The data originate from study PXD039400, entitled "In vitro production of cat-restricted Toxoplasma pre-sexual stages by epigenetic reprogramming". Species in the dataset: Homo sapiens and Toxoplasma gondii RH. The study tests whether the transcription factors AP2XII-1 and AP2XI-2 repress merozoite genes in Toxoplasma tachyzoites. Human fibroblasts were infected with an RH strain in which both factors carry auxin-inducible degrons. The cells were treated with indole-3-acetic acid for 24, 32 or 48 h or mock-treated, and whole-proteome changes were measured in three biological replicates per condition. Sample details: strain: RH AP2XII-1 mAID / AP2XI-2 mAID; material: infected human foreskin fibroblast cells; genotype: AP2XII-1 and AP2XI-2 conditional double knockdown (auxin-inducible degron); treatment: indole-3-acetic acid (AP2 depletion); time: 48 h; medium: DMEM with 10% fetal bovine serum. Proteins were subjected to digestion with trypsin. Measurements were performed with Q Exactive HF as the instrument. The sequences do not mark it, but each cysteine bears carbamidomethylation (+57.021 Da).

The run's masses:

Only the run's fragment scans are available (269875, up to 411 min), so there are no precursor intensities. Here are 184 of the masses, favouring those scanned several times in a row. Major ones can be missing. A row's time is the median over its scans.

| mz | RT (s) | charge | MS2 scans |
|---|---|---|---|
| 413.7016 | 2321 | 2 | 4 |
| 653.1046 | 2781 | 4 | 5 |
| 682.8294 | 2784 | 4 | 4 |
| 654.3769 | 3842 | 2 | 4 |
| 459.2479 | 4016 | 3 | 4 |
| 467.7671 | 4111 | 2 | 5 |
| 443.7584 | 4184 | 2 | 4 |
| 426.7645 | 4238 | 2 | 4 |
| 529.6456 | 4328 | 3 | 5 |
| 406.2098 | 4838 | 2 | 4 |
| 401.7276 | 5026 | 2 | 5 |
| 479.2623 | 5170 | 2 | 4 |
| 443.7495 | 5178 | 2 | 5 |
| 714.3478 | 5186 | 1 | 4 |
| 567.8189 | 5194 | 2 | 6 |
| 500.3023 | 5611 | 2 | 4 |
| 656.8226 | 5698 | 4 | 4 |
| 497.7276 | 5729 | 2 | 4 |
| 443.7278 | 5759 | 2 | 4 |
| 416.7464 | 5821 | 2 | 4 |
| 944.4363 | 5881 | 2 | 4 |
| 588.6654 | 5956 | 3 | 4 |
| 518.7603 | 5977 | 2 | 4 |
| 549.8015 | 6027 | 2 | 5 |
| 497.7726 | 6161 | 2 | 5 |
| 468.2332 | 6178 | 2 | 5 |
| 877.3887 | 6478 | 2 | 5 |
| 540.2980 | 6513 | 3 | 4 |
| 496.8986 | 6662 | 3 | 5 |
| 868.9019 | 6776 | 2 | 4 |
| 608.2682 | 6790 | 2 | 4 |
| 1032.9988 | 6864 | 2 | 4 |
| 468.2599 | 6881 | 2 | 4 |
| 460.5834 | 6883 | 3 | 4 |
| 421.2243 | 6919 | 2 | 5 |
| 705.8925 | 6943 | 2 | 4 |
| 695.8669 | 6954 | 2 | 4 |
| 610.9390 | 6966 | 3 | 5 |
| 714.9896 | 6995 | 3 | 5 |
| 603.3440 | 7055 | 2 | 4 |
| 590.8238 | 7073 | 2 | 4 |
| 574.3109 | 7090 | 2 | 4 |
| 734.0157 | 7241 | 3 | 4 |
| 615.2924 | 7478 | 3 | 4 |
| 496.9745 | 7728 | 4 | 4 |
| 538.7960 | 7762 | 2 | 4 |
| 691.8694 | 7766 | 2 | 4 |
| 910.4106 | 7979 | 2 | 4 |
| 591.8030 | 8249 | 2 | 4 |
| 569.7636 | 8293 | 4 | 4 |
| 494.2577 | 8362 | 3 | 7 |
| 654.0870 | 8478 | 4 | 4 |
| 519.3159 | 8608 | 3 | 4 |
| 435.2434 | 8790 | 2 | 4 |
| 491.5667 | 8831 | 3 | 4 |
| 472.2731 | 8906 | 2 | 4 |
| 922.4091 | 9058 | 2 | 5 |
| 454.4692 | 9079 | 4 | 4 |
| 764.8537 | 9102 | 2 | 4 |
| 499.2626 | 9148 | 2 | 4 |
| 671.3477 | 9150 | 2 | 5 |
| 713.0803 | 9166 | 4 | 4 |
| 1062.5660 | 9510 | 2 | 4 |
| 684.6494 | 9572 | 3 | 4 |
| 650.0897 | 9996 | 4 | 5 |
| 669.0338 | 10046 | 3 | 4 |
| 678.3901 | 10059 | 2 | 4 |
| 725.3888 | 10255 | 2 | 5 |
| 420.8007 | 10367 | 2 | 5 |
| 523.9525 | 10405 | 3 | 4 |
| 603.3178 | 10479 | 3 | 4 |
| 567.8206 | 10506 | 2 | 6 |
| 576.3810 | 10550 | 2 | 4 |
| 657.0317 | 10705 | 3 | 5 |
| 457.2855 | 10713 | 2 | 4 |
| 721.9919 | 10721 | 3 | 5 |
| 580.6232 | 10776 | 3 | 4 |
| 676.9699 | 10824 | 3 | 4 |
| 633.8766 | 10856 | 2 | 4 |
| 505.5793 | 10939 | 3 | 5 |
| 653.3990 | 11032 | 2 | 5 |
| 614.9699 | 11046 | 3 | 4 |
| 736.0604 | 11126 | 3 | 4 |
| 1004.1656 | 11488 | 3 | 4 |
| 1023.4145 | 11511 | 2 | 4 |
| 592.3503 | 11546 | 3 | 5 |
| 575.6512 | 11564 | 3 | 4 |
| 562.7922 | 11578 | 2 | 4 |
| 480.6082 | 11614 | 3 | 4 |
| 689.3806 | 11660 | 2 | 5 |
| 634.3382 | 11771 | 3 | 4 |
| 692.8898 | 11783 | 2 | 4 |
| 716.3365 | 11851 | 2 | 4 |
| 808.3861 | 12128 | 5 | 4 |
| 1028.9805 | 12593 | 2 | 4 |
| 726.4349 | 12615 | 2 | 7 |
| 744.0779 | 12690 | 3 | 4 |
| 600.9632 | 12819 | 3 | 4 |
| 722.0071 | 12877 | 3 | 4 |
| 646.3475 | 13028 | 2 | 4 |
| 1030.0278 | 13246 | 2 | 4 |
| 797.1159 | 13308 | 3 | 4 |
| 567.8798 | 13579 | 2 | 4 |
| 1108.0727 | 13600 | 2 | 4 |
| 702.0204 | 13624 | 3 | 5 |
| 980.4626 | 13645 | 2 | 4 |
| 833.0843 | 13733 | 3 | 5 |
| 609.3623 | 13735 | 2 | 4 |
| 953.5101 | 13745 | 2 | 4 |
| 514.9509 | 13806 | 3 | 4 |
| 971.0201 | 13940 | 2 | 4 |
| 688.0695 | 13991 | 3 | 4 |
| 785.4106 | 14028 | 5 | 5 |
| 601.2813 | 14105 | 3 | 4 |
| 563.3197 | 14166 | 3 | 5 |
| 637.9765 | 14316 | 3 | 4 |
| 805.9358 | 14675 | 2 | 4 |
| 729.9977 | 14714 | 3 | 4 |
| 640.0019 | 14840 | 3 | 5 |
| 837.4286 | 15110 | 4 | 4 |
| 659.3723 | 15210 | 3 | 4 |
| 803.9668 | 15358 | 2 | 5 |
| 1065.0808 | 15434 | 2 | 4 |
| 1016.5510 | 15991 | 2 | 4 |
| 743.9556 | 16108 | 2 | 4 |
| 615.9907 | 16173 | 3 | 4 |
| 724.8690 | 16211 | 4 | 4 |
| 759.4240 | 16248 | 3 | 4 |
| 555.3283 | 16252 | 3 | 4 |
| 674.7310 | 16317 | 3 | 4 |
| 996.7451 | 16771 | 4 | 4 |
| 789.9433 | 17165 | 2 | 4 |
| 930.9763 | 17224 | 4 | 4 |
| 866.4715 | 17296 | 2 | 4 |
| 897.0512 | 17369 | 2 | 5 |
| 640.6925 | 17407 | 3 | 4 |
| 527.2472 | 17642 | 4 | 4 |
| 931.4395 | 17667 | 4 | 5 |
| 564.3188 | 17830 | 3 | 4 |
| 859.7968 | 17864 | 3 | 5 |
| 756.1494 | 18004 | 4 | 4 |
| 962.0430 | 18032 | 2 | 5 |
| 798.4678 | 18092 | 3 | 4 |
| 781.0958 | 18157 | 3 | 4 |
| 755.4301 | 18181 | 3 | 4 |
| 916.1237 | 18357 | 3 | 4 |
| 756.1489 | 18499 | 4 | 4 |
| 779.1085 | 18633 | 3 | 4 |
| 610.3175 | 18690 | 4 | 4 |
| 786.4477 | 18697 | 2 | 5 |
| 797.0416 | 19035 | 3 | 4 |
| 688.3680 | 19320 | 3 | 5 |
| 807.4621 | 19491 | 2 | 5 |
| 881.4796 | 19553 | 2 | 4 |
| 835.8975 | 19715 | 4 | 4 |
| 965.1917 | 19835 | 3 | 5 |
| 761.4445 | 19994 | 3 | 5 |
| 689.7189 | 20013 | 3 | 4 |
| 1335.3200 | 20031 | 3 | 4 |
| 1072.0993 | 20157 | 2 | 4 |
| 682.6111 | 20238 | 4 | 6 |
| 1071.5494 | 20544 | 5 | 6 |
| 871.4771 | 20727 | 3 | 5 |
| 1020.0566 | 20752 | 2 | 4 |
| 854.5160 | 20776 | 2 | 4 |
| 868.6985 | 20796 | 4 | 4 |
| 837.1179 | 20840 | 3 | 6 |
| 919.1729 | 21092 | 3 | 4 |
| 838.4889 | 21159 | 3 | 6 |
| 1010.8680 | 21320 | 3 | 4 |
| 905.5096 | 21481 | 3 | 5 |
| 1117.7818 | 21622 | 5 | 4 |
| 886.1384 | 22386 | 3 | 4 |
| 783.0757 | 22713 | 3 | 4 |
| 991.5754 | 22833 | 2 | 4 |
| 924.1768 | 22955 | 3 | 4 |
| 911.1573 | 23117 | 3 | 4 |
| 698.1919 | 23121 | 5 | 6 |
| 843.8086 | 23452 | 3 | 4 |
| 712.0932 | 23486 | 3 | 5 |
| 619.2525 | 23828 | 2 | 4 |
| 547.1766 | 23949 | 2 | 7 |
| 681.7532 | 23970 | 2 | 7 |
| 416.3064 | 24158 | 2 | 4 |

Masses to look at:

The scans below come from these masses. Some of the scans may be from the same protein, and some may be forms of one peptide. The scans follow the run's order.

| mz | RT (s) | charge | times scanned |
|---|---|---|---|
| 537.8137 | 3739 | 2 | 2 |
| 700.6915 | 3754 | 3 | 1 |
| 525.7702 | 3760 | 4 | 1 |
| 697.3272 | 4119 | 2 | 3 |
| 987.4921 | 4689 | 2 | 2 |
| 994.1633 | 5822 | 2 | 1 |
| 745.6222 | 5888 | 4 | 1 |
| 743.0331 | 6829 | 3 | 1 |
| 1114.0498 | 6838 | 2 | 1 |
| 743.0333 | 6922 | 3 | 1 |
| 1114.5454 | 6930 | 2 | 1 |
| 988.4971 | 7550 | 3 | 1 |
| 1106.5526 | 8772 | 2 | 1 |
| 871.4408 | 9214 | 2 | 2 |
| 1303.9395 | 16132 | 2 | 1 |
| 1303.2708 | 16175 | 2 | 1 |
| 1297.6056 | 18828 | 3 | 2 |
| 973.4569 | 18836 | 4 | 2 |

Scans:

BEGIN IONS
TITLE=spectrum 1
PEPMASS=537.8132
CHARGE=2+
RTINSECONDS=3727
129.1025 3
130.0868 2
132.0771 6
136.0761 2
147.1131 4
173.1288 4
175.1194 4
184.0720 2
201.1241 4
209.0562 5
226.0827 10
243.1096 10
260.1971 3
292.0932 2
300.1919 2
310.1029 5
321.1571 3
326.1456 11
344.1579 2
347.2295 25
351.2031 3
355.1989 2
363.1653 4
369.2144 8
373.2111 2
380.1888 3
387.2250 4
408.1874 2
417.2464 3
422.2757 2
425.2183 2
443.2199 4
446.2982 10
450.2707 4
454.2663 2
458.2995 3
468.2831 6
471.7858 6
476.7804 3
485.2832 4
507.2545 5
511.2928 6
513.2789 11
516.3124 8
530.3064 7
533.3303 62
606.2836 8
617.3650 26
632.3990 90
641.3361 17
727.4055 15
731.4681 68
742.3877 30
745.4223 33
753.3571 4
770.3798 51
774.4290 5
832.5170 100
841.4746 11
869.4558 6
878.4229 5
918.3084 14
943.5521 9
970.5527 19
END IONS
Candidate peptides:
1) NQTVVSVSLK | almost certain, 99%
Protein: SAG-related sequence SRS48K (TGRH88_038640, A0A7J6JZ04, Toxoplasma gondii)
Peak labels:
832.5170 y8
632.3990 y6
731.4681 y7
533.3303 y5
347.2295 y3
326.1456 b3-18
446.2982 y4
243.1096 b2
226.0827 b2-17
943.5521 y9-17
471.7858 y9-18^2
387.2250 internal TVVS
147.1131 y1
201.1241 internal TV
173.1288 internal TV-28
260.1971 y2
129.1025 y1-18
130.0868 y1-17
425.2183 b4-18
344.1579 b3
300.1919 internal TVV
373.2111 internal VSVS
Looks chimeric with: LRDGAQEVQTVIER, charge 3, m/z 538.63; its peaks: y1 175.1194, y3 417.2464, b5 513.2789, y4 516.3124, y5 617.3650, b6 641.3361, y6 745.4223, b7 770.3798

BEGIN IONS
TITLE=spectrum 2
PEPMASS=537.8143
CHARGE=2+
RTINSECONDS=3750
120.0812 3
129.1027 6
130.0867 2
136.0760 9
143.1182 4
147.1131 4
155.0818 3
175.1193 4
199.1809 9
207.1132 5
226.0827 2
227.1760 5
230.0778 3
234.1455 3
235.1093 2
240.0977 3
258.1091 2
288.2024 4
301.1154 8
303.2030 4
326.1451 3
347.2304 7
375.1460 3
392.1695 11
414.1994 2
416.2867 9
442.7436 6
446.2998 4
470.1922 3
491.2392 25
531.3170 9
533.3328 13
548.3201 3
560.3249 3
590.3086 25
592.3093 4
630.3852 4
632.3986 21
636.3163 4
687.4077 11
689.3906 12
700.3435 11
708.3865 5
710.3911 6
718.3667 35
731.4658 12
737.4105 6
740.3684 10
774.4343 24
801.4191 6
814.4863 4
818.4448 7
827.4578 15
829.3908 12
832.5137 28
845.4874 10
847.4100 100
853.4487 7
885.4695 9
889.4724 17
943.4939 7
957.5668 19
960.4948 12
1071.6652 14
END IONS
The same precursor as scan 1 and at about the same time. Recurring here: that scan's y1, y3, y4, y5, y6, y7 and y8.
Candidate peptides:
1) NQTVVSVSLK | almost certain, 99%
Protein: SAG-related sequence SRS48K (TGRH88_038640, A0A7J6JZ04, Toxoplasma gondii)
Peak labels:
832.5137 y8
632.3986 y6
533.3328 y5
731.4658 y7
347.2304 y3
129.1027 y1-18
710.3911 b7-18
147.1131 y1
446.2998 y4
326.1451 b3-18
226.0827 b2-17
130.0867 y1-17

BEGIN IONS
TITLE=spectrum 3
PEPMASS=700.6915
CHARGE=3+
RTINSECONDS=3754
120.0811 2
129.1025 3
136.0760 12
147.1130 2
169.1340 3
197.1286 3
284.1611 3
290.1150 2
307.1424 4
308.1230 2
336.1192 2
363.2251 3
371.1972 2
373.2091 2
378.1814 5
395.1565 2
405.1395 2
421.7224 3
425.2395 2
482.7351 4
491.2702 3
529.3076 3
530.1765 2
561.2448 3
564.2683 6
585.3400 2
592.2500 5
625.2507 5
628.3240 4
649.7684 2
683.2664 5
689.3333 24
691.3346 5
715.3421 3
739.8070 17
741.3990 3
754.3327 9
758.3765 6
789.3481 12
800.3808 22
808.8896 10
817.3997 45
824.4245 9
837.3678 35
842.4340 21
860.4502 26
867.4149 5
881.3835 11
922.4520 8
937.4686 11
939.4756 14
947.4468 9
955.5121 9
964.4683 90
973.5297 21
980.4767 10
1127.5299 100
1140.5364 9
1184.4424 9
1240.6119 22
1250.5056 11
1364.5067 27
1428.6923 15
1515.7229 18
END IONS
Candidate peptides:
1) KQNLTSSTLYFQCRPEK | almost certain, 99%
Protein: SAG-related sequence SRS48K (TGRH88_038640, A0A7J6JZ04, Toxoplasma gondii)
Peak labels:
1127.5299 y8
964.4683 y7
817.3997 y6
860.4502 b8
689.3333 y5
800.3808 y6-17
1240.6119 y9
973.5297 b9
842.4340 b8-18
1515.7229 y12
1428.6923 y11
136.0760 immonium Y
808.8896 y13^2
955.5121 b9-18
947.4468 y7-17
922.4520 y15^2
564.2683 y8^2
758.3765 y12^2
482.7351 y7^2
741.3990 b7-18
529.3076 y4
129.1025 y1-18
284.1611 b5-18^2
421.7224 b8-18^2
585.3400 b5
120.0811 b2-18^2
373.2091 y3
147.1130 y1
371.1972 b3

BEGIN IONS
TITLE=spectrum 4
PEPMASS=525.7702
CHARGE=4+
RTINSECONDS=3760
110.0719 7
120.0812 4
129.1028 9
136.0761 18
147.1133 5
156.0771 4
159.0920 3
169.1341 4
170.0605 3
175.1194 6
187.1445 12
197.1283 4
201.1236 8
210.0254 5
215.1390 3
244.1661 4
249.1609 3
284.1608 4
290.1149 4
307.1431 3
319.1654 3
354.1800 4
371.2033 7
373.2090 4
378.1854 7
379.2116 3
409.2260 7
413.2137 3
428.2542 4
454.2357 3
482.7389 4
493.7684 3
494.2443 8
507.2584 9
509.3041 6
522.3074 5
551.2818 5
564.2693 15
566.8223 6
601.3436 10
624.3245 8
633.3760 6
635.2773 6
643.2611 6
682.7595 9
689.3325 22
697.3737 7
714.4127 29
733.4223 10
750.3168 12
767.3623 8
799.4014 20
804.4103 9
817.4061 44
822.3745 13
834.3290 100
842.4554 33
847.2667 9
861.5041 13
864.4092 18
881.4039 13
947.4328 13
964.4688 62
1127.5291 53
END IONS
The same neutral mass as scan 3, in a different charge state and at about the same time. Recurring here: scan 3's y1, y3, y5, y6, y7, y7^2, y8 and y8^2.
Candidate peptides:
1) KQNLTSSTLYFQCRPEK | highly likely, 90%
Protein: SAG-related sequence SRS48K (TGRH88_038640, A0A7J6JZ04, Toxoplasma gondii)
Peak labels:
964.4688 y7
1127.5291 y8
817.4061 y6
689.3325 y5
136.0761 immonium Y
564.2693 y8^2
947.4328 y7-17
129.1028 y1-18
371.2033 b3
147.1133 y1
482.7389 y7^2
354.1800 b3-17
120.0812 immonium F
373.2090 y3

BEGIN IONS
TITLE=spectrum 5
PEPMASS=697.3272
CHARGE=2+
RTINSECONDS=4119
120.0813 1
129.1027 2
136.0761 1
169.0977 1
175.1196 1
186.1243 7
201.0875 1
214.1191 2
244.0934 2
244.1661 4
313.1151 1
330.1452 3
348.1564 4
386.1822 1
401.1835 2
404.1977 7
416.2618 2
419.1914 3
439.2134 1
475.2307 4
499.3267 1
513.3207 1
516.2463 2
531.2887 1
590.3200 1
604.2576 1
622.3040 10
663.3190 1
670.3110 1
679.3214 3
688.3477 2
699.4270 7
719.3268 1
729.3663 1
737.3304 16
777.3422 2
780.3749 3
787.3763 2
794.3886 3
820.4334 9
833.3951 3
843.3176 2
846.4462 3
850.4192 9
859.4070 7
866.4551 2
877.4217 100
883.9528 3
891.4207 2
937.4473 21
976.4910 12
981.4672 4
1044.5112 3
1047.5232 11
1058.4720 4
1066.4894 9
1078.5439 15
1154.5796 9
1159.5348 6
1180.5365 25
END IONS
Candidate peptides:
1) NVNESIDFACPK | almost certain, 99%
Protein: SAG-related sequence SRS48K (TGRH88_038640, A0A7J6JZ04, Toxoplasma gondii)
Peak labels:
1180.5365 y10
937.4473 y8
737.3304 y6
622.3040 y5
850.4192 y7
1066.4894 y9
404.1977 y3
186.1243 a2
244.1661 y2
475.2307 y4
833.3951 y7-17
129.1027 y1-18
214.1191 b2
719.3268 y6-18
120.0813 immonium F

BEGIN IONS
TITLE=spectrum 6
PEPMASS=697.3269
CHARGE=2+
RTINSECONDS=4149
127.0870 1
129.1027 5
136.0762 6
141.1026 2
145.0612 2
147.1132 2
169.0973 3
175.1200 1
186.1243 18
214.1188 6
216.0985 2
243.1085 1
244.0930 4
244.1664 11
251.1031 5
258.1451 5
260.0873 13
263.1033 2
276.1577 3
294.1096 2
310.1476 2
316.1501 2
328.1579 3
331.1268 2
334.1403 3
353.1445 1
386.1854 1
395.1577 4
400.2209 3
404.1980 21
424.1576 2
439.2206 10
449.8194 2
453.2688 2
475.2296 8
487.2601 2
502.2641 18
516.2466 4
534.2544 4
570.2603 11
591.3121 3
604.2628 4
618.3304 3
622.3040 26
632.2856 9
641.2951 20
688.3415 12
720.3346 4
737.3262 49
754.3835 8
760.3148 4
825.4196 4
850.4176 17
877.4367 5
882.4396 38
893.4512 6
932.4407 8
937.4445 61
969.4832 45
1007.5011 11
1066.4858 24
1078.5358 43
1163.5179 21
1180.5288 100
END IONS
The same precursor as scan 5. Shared peaks include scan 5's y3, y4, y5, y6, y7, y8, y9 and y10.
Candidate peptides:
1) NVNESIDFACPK | almost certain, 99%
Protein: SAG-related sequence SRS48K (TGRH88_038640, A0A7J6JZ04, Toxoplasma gondii)
Peak labels:
1180.5288 y10
937.4445 y8
737.3262 y6
622.3040 y5
1066.4858 y9
404.1980 y3
1163.5179 y10-17
186.1243 a2
850.4176 y7
244.1664 y2
475.2296 y4
214.1188 b2
129.1027 y1-18
244.0930 internal NE
328.1579 b3
334.1403 internal DFA
263.1033 internal DF
147.1132 y1
331.1268 internal NES
216.0985 internal NE-28
310.1476 b3-18
316.1501 internal SID
386.1854 y3-18

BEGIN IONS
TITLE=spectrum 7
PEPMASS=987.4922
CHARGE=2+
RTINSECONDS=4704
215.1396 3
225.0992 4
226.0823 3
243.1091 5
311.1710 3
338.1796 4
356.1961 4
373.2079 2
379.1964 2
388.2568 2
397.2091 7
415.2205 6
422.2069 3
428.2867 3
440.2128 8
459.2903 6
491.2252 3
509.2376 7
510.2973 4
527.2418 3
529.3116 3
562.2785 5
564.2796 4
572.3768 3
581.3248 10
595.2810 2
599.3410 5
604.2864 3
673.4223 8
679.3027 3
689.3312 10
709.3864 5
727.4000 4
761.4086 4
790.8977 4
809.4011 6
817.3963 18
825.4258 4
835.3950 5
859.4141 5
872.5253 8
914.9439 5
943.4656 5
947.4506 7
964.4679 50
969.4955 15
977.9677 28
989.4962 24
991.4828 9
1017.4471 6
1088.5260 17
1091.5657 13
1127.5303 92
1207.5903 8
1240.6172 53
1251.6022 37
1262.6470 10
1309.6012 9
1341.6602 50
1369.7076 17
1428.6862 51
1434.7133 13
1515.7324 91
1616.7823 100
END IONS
Candidate peptides:
1) QNLTSSTLYFQCRPEK selected as M+2 | almost certain, 99%
Protein: SAG-related sequence SRS48K (TGRH88_038640, A0A7J6JZ04, Toxoplasma gondii)
Peak labels:
1616.7823 y13
1127.5303 y8
1515.7324 y12
1240.6172 y9
1428.6862 y11
964.4679 y7
1341.6602 y10
977.9677 precursor-17^2
817.3963 y6
689.3312 y5
991.4828 b9-17
440.2128 b4-17
947.4506 y7-17
243.1091 b2
564.2796 y8^2
356.1961 b3
225.0992 b2-18
338.1796 b3-18
529.3116 y4
226.0823 b2-17
215.1396 internal LT
527.2418 b5-17
373.2079 y3

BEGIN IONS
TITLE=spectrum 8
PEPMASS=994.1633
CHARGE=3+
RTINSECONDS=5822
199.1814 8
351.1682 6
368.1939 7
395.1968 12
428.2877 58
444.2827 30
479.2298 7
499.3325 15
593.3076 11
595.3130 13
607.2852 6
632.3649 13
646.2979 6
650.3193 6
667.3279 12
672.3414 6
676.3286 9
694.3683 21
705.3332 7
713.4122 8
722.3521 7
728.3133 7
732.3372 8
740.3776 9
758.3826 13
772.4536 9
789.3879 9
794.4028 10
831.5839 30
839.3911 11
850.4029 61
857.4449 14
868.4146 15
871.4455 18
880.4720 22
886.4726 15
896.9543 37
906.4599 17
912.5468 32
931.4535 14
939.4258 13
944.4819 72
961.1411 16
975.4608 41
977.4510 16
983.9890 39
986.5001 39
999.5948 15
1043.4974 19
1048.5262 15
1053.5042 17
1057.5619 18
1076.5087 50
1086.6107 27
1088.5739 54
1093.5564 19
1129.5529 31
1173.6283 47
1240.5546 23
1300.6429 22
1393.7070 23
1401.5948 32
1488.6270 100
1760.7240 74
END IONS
Candidate peptides:
1) EPAAQQKDPEKEQSLENLSVYTVTM(ox)K selected as M+1 | highly likely, 90%
Protein: SAG-related sequence SRS48K (TGRH88_038640, A0A7J6JZ04, Toxoplasma gondii)
Peak labels:
944.4819 y8
850.4029 b8-18
1076.5087 b10-18
1300.6429 y11
1057.5619 y9
1053.5042 b19-17^2
868.4146 b8
857.4449 y7
758.3826 y6
595.3130 y5
395.1968 y3
667.3279 b12-18^2
676.3286 b12^2
368.1939 b7-18^2
479.2298 b5-18
607.2852 b6-18
351.1682 b4-18

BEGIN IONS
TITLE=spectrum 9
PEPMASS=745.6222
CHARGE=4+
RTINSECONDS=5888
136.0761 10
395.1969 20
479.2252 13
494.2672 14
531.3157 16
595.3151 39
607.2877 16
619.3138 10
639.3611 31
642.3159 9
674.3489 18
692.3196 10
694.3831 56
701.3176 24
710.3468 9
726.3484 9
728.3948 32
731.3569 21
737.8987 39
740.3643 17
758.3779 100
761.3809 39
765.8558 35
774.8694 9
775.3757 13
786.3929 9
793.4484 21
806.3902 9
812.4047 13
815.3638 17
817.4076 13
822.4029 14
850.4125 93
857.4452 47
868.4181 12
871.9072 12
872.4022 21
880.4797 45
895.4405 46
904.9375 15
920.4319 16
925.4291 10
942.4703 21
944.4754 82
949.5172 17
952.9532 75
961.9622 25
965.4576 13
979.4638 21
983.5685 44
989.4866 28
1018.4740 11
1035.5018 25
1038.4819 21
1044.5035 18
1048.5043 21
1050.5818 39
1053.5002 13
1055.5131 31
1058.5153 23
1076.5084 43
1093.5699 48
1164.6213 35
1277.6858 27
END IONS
Candidate peptides:
1) EPAAQQKDPEKEQSLENLSVYTVTM(ox)K | highly likely, 90%
Protein: SAG-related sequence SRS48K (TGRH88_038640, A0A7J6JZ04, Toxoplasma gondii)
Peak labels:
758.3779 y6
850.4125 b8-18
944.4754 y8
952.9532 b17-18^2
694.3831 y6-64
857.4452 y7
880.4797 y8-64
1076.5084 b10-18
595.3151 y5
961.9622 b17^2
793.4484 y7-64
731.3569 b13-18^2
395.1969 y3
740.3643 b13^2
607.2877 b6-18
531.3157 y5-64
904.9375 b16^2
494.2672 y4
479.2252 b5-18
775.3757 b14-18^2+i
1053.5002 b19-17^2
868.4181 b8
136.0761 immonium Y
774.8694 b14-18^2
642.3159 y11-17^2

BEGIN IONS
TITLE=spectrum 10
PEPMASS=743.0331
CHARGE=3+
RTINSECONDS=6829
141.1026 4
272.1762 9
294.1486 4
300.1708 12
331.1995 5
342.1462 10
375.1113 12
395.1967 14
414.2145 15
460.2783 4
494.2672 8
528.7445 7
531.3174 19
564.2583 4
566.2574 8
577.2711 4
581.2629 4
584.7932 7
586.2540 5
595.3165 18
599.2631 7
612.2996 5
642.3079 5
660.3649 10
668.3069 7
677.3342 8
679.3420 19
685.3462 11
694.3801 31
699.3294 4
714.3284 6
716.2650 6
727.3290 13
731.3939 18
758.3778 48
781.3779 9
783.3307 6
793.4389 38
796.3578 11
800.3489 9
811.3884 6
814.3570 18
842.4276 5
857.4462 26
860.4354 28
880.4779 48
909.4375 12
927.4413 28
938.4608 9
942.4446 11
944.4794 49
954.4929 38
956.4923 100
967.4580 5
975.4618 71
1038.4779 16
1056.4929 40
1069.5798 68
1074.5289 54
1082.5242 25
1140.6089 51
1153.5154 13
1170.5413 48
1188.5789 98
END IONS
Compared with scan 9, the neutral mass is about 752.38 Da lighter. Recurring here: scan 9's y3, y4, y5, y6, y7 and y8. Moved by the same mass, divided by the ion's charge: scan 9's b16^2 to 528.7445 (b9^2 here).
Candidate peptides:
1) DPEKEQSLENLSVYTVTM(ox)K | almost certain, 99%
Protein: SAG-related sequence SRS48K (TGRH88_038640, A0A7J6JZ04, Toxoplasma gondii)
Peak labels:
944.4794 y8
758.3778 y6
880.4779 y8-64
1170.5413 b10
1056.4929 b9
694.3801 y6-64
927.4413 b8
857.4462 y7
531.3174 y5-64
814.3570 b7
595.3165 y5
1038.4779 b9-18
395.1967 y3
1153.5154 b10-17
727.3290 b6
909.4375 b8-18
796.3578 b7-18
494.2672 y4
528.7445 b9^2
599.2631 b5
331.1995 y3-64
967.4580 b17^2
642.3079 b11^2
612.2996 internal PEKEQ
294.1486 y2
699.3294 a6
581.2629 b5-18

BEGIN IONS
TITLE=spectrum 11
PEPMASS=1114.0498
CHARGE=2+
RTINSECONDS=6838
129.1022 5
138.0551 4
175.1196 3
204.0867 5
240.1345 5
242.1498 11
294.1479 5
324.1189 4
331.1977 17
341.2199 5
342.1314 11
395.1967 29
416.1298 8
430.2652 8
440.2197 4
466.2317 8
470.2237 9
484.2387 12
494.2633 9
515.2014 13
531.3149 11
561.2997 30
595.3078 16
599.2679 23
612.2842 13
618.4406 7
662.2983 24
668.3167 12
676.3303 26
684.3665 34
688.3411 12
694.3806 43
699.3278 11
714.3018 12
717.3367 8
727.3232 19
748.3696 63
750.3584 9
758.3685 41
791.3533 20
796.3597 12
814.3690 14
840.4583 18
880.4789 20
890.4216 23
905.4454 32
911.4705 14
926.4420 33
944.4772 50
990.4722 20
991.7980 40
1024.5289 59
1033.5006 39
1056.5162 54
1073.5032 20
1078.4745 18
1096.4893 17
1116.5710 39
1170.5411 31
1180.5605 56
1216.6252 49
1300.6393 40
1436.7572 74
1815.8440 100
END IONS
The same neutral mass as scan 10, in a different charge state and at about the same time. Shared peaks include scan 10's b7, b10, y2, y3, y4, y5, y6 and y8.
Candidate peptides:
1) DPEKEQSLENLSVYTVTM(ox)K | almost certain, 99%
Protein: SAG-related sequence SRS48K (TGRH88_038640, A0A7J6JZ04, Toxoplasma gondii)
Peak labels:
1815.8440 b16-17
1436.7572 y13-64
1024.5289 y18-64^2
1056.5162 y18^2
944.4772 y8
694.3806 y6-64
758.3685 y6
1300.6393 y11
1170.5411 b10
395.1967 y3
599.2679 b5
880.4789 y8-64
727.3232 b6
331.1977 y3-64
595.3078 y5
814.3690 b7
796.3597 b7-18
484.2387 internal PEKE
699.3278 a6
531.3149 y5-64
342.1314 b3
470.2237 b4
494.2633 y4
430.2652 y4-64
129.1022 y1-18
294.1479 y2
324.1189 b3-18

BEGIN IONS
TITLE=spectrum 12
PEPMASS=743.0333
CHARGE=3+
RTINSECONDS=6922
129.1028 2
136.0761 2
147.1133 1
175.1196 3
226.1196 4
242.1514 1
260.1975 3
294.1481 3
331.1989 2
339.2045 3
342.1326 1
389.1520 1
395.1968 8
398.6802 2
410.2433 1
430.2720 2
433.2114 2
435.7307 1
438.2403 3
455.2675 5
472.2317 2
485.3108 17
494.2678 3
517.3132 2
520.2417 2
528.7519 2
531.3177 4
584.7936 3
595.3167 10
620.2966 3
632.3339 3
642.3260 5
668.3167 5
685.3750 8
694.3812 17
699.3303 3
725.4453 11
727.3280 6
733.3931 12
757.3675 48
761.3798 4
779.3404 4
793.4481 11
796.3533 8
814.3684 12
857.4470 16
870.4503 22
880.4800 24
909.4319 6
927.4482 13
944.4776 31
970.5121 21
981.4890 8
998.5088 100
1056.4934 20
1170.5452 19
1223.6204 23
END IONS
The same precursor as scan 10, but 2 min later. Shared peaks include scan 10's b9^2, b10, y2, y3, y4, y5, y7 and y8.
Candidate peptides:
1) DPEKEQSLENLSVYTVTM(ox)K | almost certain, 98%
Protein: SAG-related sequence SRS48K (TGRH88_038640, A0A7J6JZ04, Toxoplasma gondii)
Peak labels:
944.4776 y8
880.4800 y8-64
870.4503 y15-18^2
1056.4934 b9
1170.5452 b10
694.3812 y6-64
857.4470 y7
927.4482 b8
814.3684 b7
793.4481 y7-64
595.3167 y5
395.1968 y3
796.3533 b7-18
909.4319 b8-18
727.3280 b6
642.3260 b11^2
531.3177 y5-64
494.2678 y4
294.1481 y2
331.1989 y3-64
136.0761 immonium Y
528.7519 b9^2
129.1028 y1-18
520.2417 b9-17^2
430.2720 y4-64
398.6802 b7-18^2
147.1133 y1
342.1326 b3

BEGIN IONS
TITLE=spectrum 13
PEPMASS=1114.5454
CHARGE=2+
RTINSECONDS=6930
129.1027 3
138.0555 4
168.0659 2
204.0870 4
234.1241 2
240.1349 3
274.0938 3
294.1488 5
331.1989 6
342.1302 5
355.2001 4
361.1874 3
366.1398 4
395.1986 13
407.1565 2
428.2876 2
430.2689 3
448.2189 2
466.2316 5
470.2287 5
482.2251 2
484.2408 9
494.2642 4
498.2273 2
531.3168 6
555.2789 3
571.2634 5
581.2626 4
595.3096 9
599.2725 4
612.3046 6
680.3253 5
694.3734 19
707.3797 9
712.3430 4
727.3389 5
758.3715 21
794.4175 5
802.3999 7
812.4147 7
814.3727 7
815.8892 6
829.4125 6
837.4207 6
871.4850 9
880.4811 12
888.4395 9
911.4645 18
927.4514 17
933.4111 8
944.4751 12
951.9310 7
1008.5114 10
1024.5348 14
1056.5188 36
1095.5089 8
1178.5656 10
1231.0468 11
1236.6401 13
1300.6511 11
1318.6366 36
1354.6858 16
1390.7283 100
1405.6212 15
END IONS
Candidate peptides:
1) DPEKEQSLENLSVYTVTM(ox)K selected as M+1 | almost certain, 99%
Protein: SAG-related sequence SRS48K (TGRH88_038640, A0A7J6JZ04, Toxoplasma gondii)
Peak labels:
1056.5188 y18^2
758.3715 y6
927.4514 b8
1024.5348 y18-64^2
395.1986 y3
880.4811 y8-64
944.4751 y8
1300.6511 y11
707.3797 y12^2
484.2408 internal PEKE
595.3096 y5
814.3727 b7
531.3168 y5-64
612.3046 internal PEKEQ
331.1989 y3-64
294.1488 y2
470.2287 b4
727.3389 b6
342.1302 b3
599.2725 b5
494.2642 y4
355.2001 internal PEK
581.2626 b5-18
430.2689 y4-64
129.1027 y1-18

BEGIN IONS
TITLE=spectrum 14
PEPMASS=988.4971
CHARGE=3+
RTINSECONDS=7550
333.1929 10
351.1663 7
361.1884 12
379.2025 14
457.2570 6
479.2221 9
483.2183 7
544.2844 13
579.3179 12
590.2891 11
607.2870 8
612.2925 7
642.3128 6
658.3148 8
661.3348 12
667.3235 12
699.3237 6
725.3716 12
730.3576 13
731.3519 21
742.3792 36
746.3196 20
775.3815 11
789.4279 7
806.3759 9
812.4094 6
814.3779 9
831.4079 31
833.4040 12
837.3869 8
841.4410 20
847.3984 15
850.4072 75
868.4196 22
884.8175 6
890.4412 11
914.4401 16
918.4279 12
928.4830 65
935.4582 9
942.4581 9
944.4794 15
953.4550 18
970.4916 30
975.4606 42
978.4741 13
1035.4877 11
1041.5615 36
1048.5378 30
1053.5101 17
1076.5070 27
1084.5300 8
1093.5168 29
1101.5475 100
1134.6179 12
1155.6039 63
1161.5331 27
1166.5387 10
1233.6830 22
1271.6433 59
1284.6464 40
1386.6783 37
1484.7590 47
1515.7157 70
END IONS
Against scan 9, the neutral mass is about 15.99 Da lighter. Recurring here: scan 9's b8. Shifted by that mass: scan 9's y3 to 379.2025, y5 to 579.3179, y6 to 742.3792, y7 to 841.4410, y8 to 928.4830.
Candidate peptides:
1) EPAAQQKDPEKEQSLENLSVYTVTMK | highly likely, 90%
Protein: SAG-related sequence SRS48K (TGRH88_038640, A0A7J6JZ04, Toxoplasma gondii)
Peak labels:
850.4072 b8-18
928.4830 y8
1155.6039 y10
1484.7590 y13
1284.6464 y11
742.3792 y6
1041.5615 y9
831.4079 b15-18^2
1048.5378 y18^2
1076.5070 b10-18
868.4196 b8
731.3519 b13-18^2
841.4410 y7
953.4550 b17-17^2
1053.5101 b19-17^2
379.2025 y3
361.1884 y3-18
667.3235 b12-18^2
579.3179 y5
479.2221 b5-18
607.2870 b6-18
351.1663 b4-18
Looks chimeric with: VFNVEDGLNPGGNVQYPR, charge 2, m/z 987.99; its peaks: y8 890.4412, y10 1101.5475, y12 1271.6433, y13 1386.6783, y14 1515.7157

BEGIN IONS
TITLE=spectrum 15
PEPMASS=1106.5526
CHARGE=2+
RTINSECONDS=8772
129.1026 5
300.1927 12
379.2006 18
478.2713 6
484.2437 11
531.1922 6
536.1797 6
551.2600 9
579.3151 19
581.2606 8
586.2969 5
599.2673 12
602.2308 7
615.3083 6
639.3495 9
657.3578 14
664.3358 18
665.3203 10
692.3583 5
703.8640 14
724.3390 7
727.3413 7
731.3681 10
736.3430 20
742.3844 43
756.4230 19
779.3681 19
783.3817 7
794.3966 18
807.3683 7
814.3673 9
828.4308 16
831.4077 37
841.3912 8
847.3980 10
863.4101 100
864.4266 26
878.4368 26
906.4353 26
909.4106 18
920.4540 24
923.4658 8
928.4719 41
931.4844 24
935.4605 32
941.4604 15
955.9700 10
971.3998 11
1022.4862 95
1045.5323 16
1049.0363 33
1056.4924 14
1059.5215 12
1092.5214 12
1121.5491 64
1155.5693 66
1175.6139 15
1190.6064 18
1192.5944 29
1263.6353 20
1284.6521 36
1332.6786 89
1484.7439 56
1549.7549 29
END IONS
Candidate peptides:
1) DPEKEQSLENLSVYTVTMK selected as M+1 | almost certain, 99%
Protein: SAG-related sequence SRS48K (TGRH88_038640, A0A7J6JZ04, Toxoplasma gondii)
Peak labels:
1484.7439 y13
742.3844 y6
928.4719 y8
1284.6521 y11
579.3151 y5
379.2006 y3
1056.4924 b9
599.2673 b5
814.3673 b7
581.2606 b5-18
478.2713 y4
129.1026 y1-18

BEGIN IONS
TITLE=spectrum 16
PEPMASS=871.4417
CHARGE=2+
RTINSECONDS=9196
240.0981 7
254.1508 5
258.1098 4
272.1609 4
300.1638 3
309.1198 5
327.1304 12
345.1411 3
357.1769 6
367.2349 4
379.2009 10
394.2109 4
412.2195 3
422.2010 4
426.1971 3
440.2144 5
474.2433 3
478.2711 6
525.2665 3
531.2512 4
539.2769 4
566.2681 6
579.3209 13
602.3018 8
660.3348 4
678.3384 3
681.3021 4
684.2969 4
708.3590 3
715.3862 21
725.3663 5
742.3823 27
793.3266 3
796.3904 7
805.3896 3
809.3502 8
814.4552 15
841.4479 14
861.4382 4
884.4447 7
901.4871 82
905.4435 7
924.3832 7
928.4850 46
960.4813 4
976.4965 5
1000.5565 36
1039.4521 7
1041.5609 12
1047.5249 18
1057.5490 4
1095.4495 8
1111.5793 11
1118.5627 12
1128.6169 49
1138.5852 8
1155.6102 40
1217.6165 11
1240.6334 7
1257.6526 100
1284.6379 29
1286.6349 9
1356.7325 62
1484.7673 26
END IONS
Compared with scan 14, the neutral mass is about 1221.60 Da lighter. Shared peaks include that scan's y5, y6, y7, y8, y9, y10, y11 and y13.
Candidate peptides:
1) EQSLENLSVYTVTMK | almost certain, 99%
Protein: SAG-related sequence SRS48K (TGRH88_038640, A0A7J6JZ04, Toxoplasma gondii)
Peak labels:
928.4850 y8
1155.6102 y10
1284.6379 y11
742.3823 y6
1484.7673 y13
841.4479 y7
579.3209 y5
327.1304 b3-18
1041.5609 y9
379.2009 y3
1138.5852 y10-17
796.3904 b7-18
240.0981 b2-18
357.1769 internal LEN
478.2711 y4
725.3663 y6-17
440.2144 b4-18
258.1098 b2
345.1411 b3
412.2195 y7-18^2
Looks chimeric with: LASIVEQVSVLQNQGR, charge 2, m/z 870.99; its peaks: b3 272.1609, y4 474.2433, y5 602.3018, y6 715.3862, y7 814.4552, y8 901.4871, y9 1000.5565, y10 1128.6169, y11 1257.6526, y12 1356.7325

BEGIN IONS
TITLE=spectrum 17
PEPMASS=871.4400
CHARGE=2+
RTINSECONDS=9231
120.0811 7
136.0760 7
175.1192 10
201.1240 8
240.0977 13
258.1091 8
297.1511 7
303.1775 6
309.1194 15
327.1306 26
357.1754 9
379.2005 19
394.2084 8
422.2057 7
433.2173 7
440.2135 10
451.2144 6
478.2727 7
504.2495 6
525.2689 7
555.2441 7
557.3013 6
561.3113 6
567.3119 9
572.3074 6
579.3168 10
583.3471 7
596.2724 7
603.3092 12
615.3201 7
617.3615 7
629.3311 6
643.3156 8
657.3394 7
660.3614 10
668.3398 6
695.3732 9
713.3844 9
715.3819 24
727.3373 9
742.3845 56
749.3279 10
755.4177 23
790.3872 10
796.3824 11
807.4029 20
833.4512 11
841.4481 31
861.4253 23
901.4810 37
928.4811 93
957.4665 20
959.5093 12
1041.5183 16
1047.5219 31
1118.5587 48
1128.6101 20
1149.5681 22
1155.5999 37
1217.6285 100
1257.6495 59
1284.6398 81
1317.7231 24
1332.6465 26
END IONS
Same precursor as scan 16. Recurring here: that scan's y3, y4, y5, y6, y7, y8, y10 and y11.
Candidate peptides:
1) EQSLENLSVYTVTMK | almost certain, 99%
Protein: SAG-related sequence SRS48K (TGRH88_038640, A0A7J6JZ04, Toxoplasma gondii)
Peak labels:
928.4811 y8
1284.6398 y11
742.3845 y6
1155.5999 y10
841.4481 y7
327.1306 b3-18
379.2005 y3
240.0977 b2-18
796.3824 b7-18
440.2135 b4-18
579.3168 y5
357.1754 internal LEN
258.1091 b2
478.2727 y4
136.0760 immonium Y
561.3113 y5-18

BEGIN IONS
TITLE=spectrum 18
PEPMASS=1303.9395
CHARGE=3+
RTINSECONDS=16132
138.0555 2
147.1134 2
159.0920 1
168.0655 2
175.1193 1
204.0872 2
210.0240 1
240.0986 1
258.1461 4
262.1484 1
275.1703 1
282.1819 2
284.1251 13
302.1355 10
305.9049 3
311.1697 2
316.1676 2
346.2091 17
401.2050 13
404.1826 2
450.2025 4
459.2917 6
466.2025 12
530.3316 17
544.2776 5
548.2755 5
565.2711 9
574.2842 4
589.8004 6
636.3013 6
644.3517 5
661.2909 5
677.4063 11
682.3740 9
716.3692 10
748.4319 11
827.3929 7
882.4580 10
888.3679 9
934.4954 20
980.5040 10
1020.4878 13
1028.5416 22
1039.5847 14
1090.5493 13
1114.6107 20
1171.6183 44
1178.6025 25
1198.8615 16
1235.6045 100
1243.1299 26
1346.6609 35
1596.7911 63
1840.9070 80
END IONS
Candidate peptides:
1) DSVVFPAITGVSQQFCTDSWCSAQGPM(ox)GEAFAIAQK selected as M+3 | highly likely, 85%
Protein: SAG-related sequence SRS48K (TGRH88_038640, A0A7J6JZ04, Toxoplasma gondii)
Peak labels:
1235.6045 y12
1171.6183 y12-64
1346.6609 y13-17
1178.6025 y11
934.4954 y9
346.2091 y3
530.3316 y5
284.1251 b3-18
401.2050 b4
748.4319 y7
677.4063 y6
302.1355 b3
716.3692 b7
589.8004 y11^2
459.2917 y4
548.2755 b5
258.1461 y2-17
316.1676 internal FPA
147.1134 y1
282.1819 internal PAI
275.1703 y2
159.0920 immonium W

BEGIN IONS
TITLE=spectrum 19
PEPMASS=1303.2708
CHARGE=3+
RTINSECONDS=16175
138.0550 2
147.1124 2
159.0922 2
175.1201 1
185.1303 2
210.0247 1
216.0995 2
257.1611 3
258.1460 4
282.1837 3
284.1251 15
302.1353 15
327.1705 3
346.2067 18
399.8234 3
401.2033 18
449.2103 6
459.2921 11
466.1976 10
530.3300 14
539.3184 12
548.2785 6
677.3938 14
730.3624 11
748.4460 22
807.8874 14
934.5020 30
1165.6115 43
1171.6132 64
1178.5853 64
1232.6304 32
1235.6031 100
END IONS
Candidate peptides:
1) DSVVFPAITGVSQQFCTDSWCSAQGPM(ox)GEAFAIAQK selected as M+1 | highly likely, 85%
Protein: SAG-related sequence SRS48K (TGRH88_038640, A0A7J6JZ04, Toxoplasma gondii)
Peak labels:
1235.6031 y12
1171.6132 y12-64
1178.5853 y11
934.5020 y9
748.4460 y7
401.2033 b4
346.2067 y3
302.1353 b3
284.1251 b3-18
677.3938 y6
530.3300 y5
539.3184 internal PAITGV
459.2921 y4
548.2785 b5
258.1460 y2-17
257.1611 y2-18
282.1837 internal PAI
159.0922 immonium W
147.1124 y1
216.0995 internal SQ
185.1303 internal AI

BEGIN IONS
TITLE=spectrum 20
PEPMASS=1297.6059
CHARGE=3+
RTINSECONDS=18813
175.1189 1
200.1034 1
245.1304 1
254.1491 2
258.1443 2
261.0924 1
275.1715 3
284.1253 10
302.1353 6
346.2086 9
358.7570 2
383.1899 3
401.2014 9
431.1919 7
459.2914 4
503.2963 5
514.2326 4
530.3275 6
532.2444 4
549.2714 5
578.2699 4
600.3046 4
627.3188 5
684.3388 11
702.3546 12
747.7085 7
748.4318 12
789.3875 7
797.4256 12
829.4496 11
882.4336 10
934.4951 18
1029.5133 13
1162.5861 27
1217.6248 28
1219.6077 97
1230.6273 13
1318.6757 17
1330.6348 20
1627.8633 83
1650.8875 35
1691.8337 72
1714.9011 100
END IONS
Candidate peptides:
1) DSVVFPAITGVSQQFCTDSWCSAQGPMGEAFAIAQK | highly likely, 90%
Protein: SAG-related sequence SRS48K (TGRH88_038640, A0A7J6JZ04, Toxoplasma gondii)
Peak labels:
1219.6077 y12
1162.5861 y11
1330.6348 y13-17
934.4951 y9
748.4318 y7
829.4496 b8
284.1253 b3-18
346.2086 y3
401.2014 b4
302.1353 b3
530.3275 y5
459.2914 y4
275.1715 y2
383.1899 b4-18
258.1443 y2-17

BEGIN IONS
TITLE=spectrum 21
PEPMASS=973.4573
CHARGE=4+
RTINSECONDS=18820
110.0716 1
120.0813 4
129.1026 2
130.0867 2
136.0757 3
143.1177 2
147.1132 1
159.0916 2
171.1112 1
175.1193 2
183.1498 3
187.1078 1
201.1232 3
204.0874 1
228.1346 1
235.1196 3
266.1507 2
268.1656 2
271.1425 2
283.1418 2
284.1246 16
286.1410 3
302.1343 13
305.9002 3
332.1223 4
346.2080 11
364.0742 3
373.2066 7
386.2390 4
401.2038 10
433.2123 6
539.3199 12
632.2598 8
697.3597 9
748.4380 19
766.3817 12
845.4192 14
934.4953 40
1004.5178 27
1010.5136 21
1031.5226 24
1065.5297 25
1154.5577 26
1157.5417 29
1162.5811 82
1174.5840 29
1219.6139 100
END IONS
The same neutral mass as scan 20, in a different charge state and at about the same time. Shared peaks include that scan's b3, b4, y3, y7, y9, y11 and y12.
Candidate peptides:
1) DSVVFPAITGVSQQFCTDSWCSAQGPMGEAFAIAQK | highly likely, 90%
Protein: SAG-related sequence SRS48K (TGRH88_038640, A0A7J6JZ04, Toxoplasma gondii)
Peak labels:
1219.6139 y12
1162.5811 y11
934.4953 y9
1065.5297 y10
748.4380 y7
284.1246 b3-18
302.1343 b3
539.3199 internal PAITGV
346.2080 y3
401.2038 b4
373.2066 a4
120.0813 immonium F
283.1418 internal QGP
159.0916 immonium W
129.1026 y1-18
130.0867 y1-17
187.1078 internal SV
147.1132 y1

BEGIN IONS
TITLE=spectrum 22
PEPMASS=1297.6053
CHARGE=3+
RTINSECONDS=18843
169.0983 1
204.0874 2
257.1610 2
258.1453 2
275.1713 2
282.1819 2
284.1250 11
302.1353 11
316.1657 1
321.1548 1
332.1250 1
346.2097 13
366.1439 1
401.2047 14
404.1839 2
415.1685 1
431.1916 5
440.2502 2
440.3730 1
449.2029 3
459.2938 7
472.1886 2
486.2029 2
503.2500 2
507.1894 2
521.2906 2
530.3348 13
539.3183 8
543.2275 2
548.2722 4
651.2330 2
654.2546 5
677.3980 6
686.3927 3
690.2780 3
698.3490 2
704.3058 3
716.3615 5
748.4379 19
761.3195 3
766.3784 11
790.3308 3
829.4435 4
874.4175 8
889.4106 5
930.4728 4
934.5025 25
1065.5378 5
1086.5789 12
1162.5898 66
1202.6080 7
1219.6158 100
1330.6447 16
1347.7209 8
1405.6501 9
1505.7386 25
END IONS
Same precursor as scan 20. Shared peaks include that scan's y2, y3, y4, y5, y7, y9, y11 and y12.
Candidate peptides:
1) DSVVFPAITGVSQQFCTDSWCSAQGPMGEAFAIAQK | highly likely, 90%
Protein: SAG-related sequence SRS48K (TGRH88_038640, A0A7J6JZ04, Toxoplasma gondii)
Peak labels:
1219.6158 y12
1162.5898 y11
1505.7386 y15
934.5025 y9
748.4379 y7
1330.6447 y13-17
401.2047 b4
346.2097 y3
530.3348 y5
1086.5789 b11
302.1353 b3
284.1250 b3-18
539.3183 internal PAITGV
459.2938 y4
677.3980 y6
716.3615 b7
1065.5378 y10
548.2722 b5
829.4435 b8
486.2029 internal PMGEA
440.2502 internal PAITG
698.3490 b7-18
258.1453 y2-17
275.1713 y2
282.1819 internal PAI
257.1610 y2-18
316.1657 internal FPA
415.1685 internal PMGE
169.0983 internal PA

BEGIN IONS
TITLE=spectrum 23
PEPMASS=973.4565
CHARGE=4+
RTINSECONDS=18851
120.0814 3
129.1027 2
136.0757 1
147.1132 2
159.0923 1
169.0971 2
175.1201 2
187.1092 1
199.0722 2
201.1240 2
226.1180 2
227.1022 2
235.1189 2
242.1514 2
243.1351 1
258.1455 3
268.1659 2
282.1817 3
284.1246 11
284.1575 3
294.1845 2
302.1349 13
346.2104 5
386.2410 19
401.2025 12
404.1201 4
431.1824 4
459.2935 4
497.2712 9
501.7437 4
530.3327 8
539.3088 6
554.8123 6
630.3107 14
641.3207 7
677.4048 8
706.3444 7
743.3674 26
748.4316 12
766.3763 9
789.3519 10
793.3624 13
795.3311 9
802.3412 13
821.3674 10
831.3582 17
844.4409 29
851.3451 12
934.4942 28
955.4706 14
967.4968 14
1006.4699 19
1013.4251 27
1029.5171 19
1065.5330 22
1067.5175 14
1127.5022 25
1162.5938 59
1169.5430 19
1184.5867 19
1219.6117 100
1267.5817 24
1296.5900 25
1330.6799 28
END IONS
The same neutral mass as scan 20, at another charge. Shared peaks include that scan's b4, y3, y4, y5, y7, y9, y11 and y12.
Candidate peptides:
1) DSVVFPAITGVSQQFCTDSWCSAQGPMGEAFAIAQK | highly likely, 90%
Protein: SAG-related sequence SRS48K (TGRH88_038640, A0A7J6JZ04, Toxoplasma gondii)
Peak labels:
1219.6117 y12
1162.5938 y11
934.4942 y9
1065.5330 y10
302.1349 b3
401.2025 b4
748.4316 y7
284.1246 b3-18
677.4048 y6
530.3327 y5
346.2104 y3
459.2935 y4
120.0814 immonium F
258.1455 y2-17
282.1817 internal PAI
129.1027 y1-18
147.1132 y1
159.0923 immonium W

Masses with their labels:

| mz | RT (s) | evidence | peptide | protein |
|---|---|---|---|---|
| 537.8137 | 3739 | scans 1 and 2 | NQTVVSVSLK | SAG-related sequence SRS48K (A0A7J6JZ04) |
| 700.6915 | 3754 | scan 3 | KQNLTSSTLYFQCRPEK | SAG-related sequence SRS48K (A0A7J6JZ04) |
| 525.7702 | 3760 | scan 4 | KQNLTSSTLYFQCRPEK | SAG-related sequence SRS48K (A0A7J6JZ04) |
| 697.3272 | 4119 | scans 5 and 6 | NVNESIDFACPK | SAG-related sequence SRS48K (A0A7J6JZ04) |
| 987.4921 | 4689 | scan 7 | QNLTSSTLYFQCRPEK selected as M+2 | SAG-related sequence SRS48K (A0A7J6JZ04) |
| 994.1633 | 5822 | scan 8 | EPAAQQKDPEKEQSLENLSVYTVTM(ox)K selected as M+1 | SAG-related sequence SRS48K (A0A7J6JZ04) |
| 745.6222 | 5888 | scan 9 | EPAAQQKDPEKEQSLENLSVYTVTM(ox)K | SAG-related sequence SRS48K (A0A7J6JZ04) |
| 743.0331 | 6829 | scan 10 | DPEKEQSLENLSVYTVTM(ox)K | SAG-related sequence SRS48K (A0A7J6JZ04) |
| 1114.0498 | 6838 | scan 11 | DPEKEQSLENLSVYTVTM(ox)K | SAG-related sequence SRS48K (A0A7J6JZ04) |
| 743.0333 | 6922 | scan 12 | DPEKEQSLENLSVYTVTM(ox)K | SAG-related sequence SRS48K (A0A7J6JZ04) |
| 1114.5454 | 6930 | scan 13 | DPEKEQSLENLSVYTVTM(ox)K selected as M+1 | SAG-related sequence SRS48K (A0A7J6JZ04) |
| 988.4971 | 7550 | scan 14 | EPAAQQKDPEKEQSLENLSVYTVTMK | SAG-related sequence SRS48K (A0A7J6JZ04) |
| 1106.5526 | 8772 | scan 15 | DPEKEQSLENLSVYTVTMK selected as M+1 | SAG-related sequence SRS48K (A0A7J6JZ04) |
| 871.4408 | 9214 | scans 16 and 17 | EQSLENLSVYTVTMK | SAG-related sequence SRS48K (A0A7J6JZ04) |
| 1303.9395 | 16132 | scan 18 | DSVVFPAITGVSQQFCTDSWCSAQGPM(ox)GEAFAIAQK selected as M+3 | SAG-related sequence SRS48K (A0A7J6JZ04) |
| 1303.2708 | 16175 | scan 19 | DSVVFPAITGVSQQFCTDSWCSAQGPM(ox)GEAFAIAQK selected as M+1 | SAG-related sequence SRS48K (A0A7J6JZ04) |
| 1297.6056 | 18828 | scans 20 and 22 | DSVVFPAITGVSQQFCTDSWCSAQGPMGEAFAIAQK | SAG-related sequence SRS48K (A0A7J6JZ04) |
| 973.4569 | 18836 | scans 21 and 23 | DSVVFPAITGVSQQFCTDSWCSAQGPMGEAFAIAQK | SAG-related sequence SRS48K (A0A7J6JZ04) |

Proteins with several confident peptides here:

- Scans 1, 2, 3, 4, 5, 6, 7, 8, 9, 10, 11, 12, 13, 14, 15, 16, 17, 18, 19, 20, 21, 22 and 23: 8 peptides of SAG-related sequence SRS48K (TGRH88_038640, A0A7J6JZ04, Toxoplasma gondii). These scans cover residues 52-152 of its 373 residues.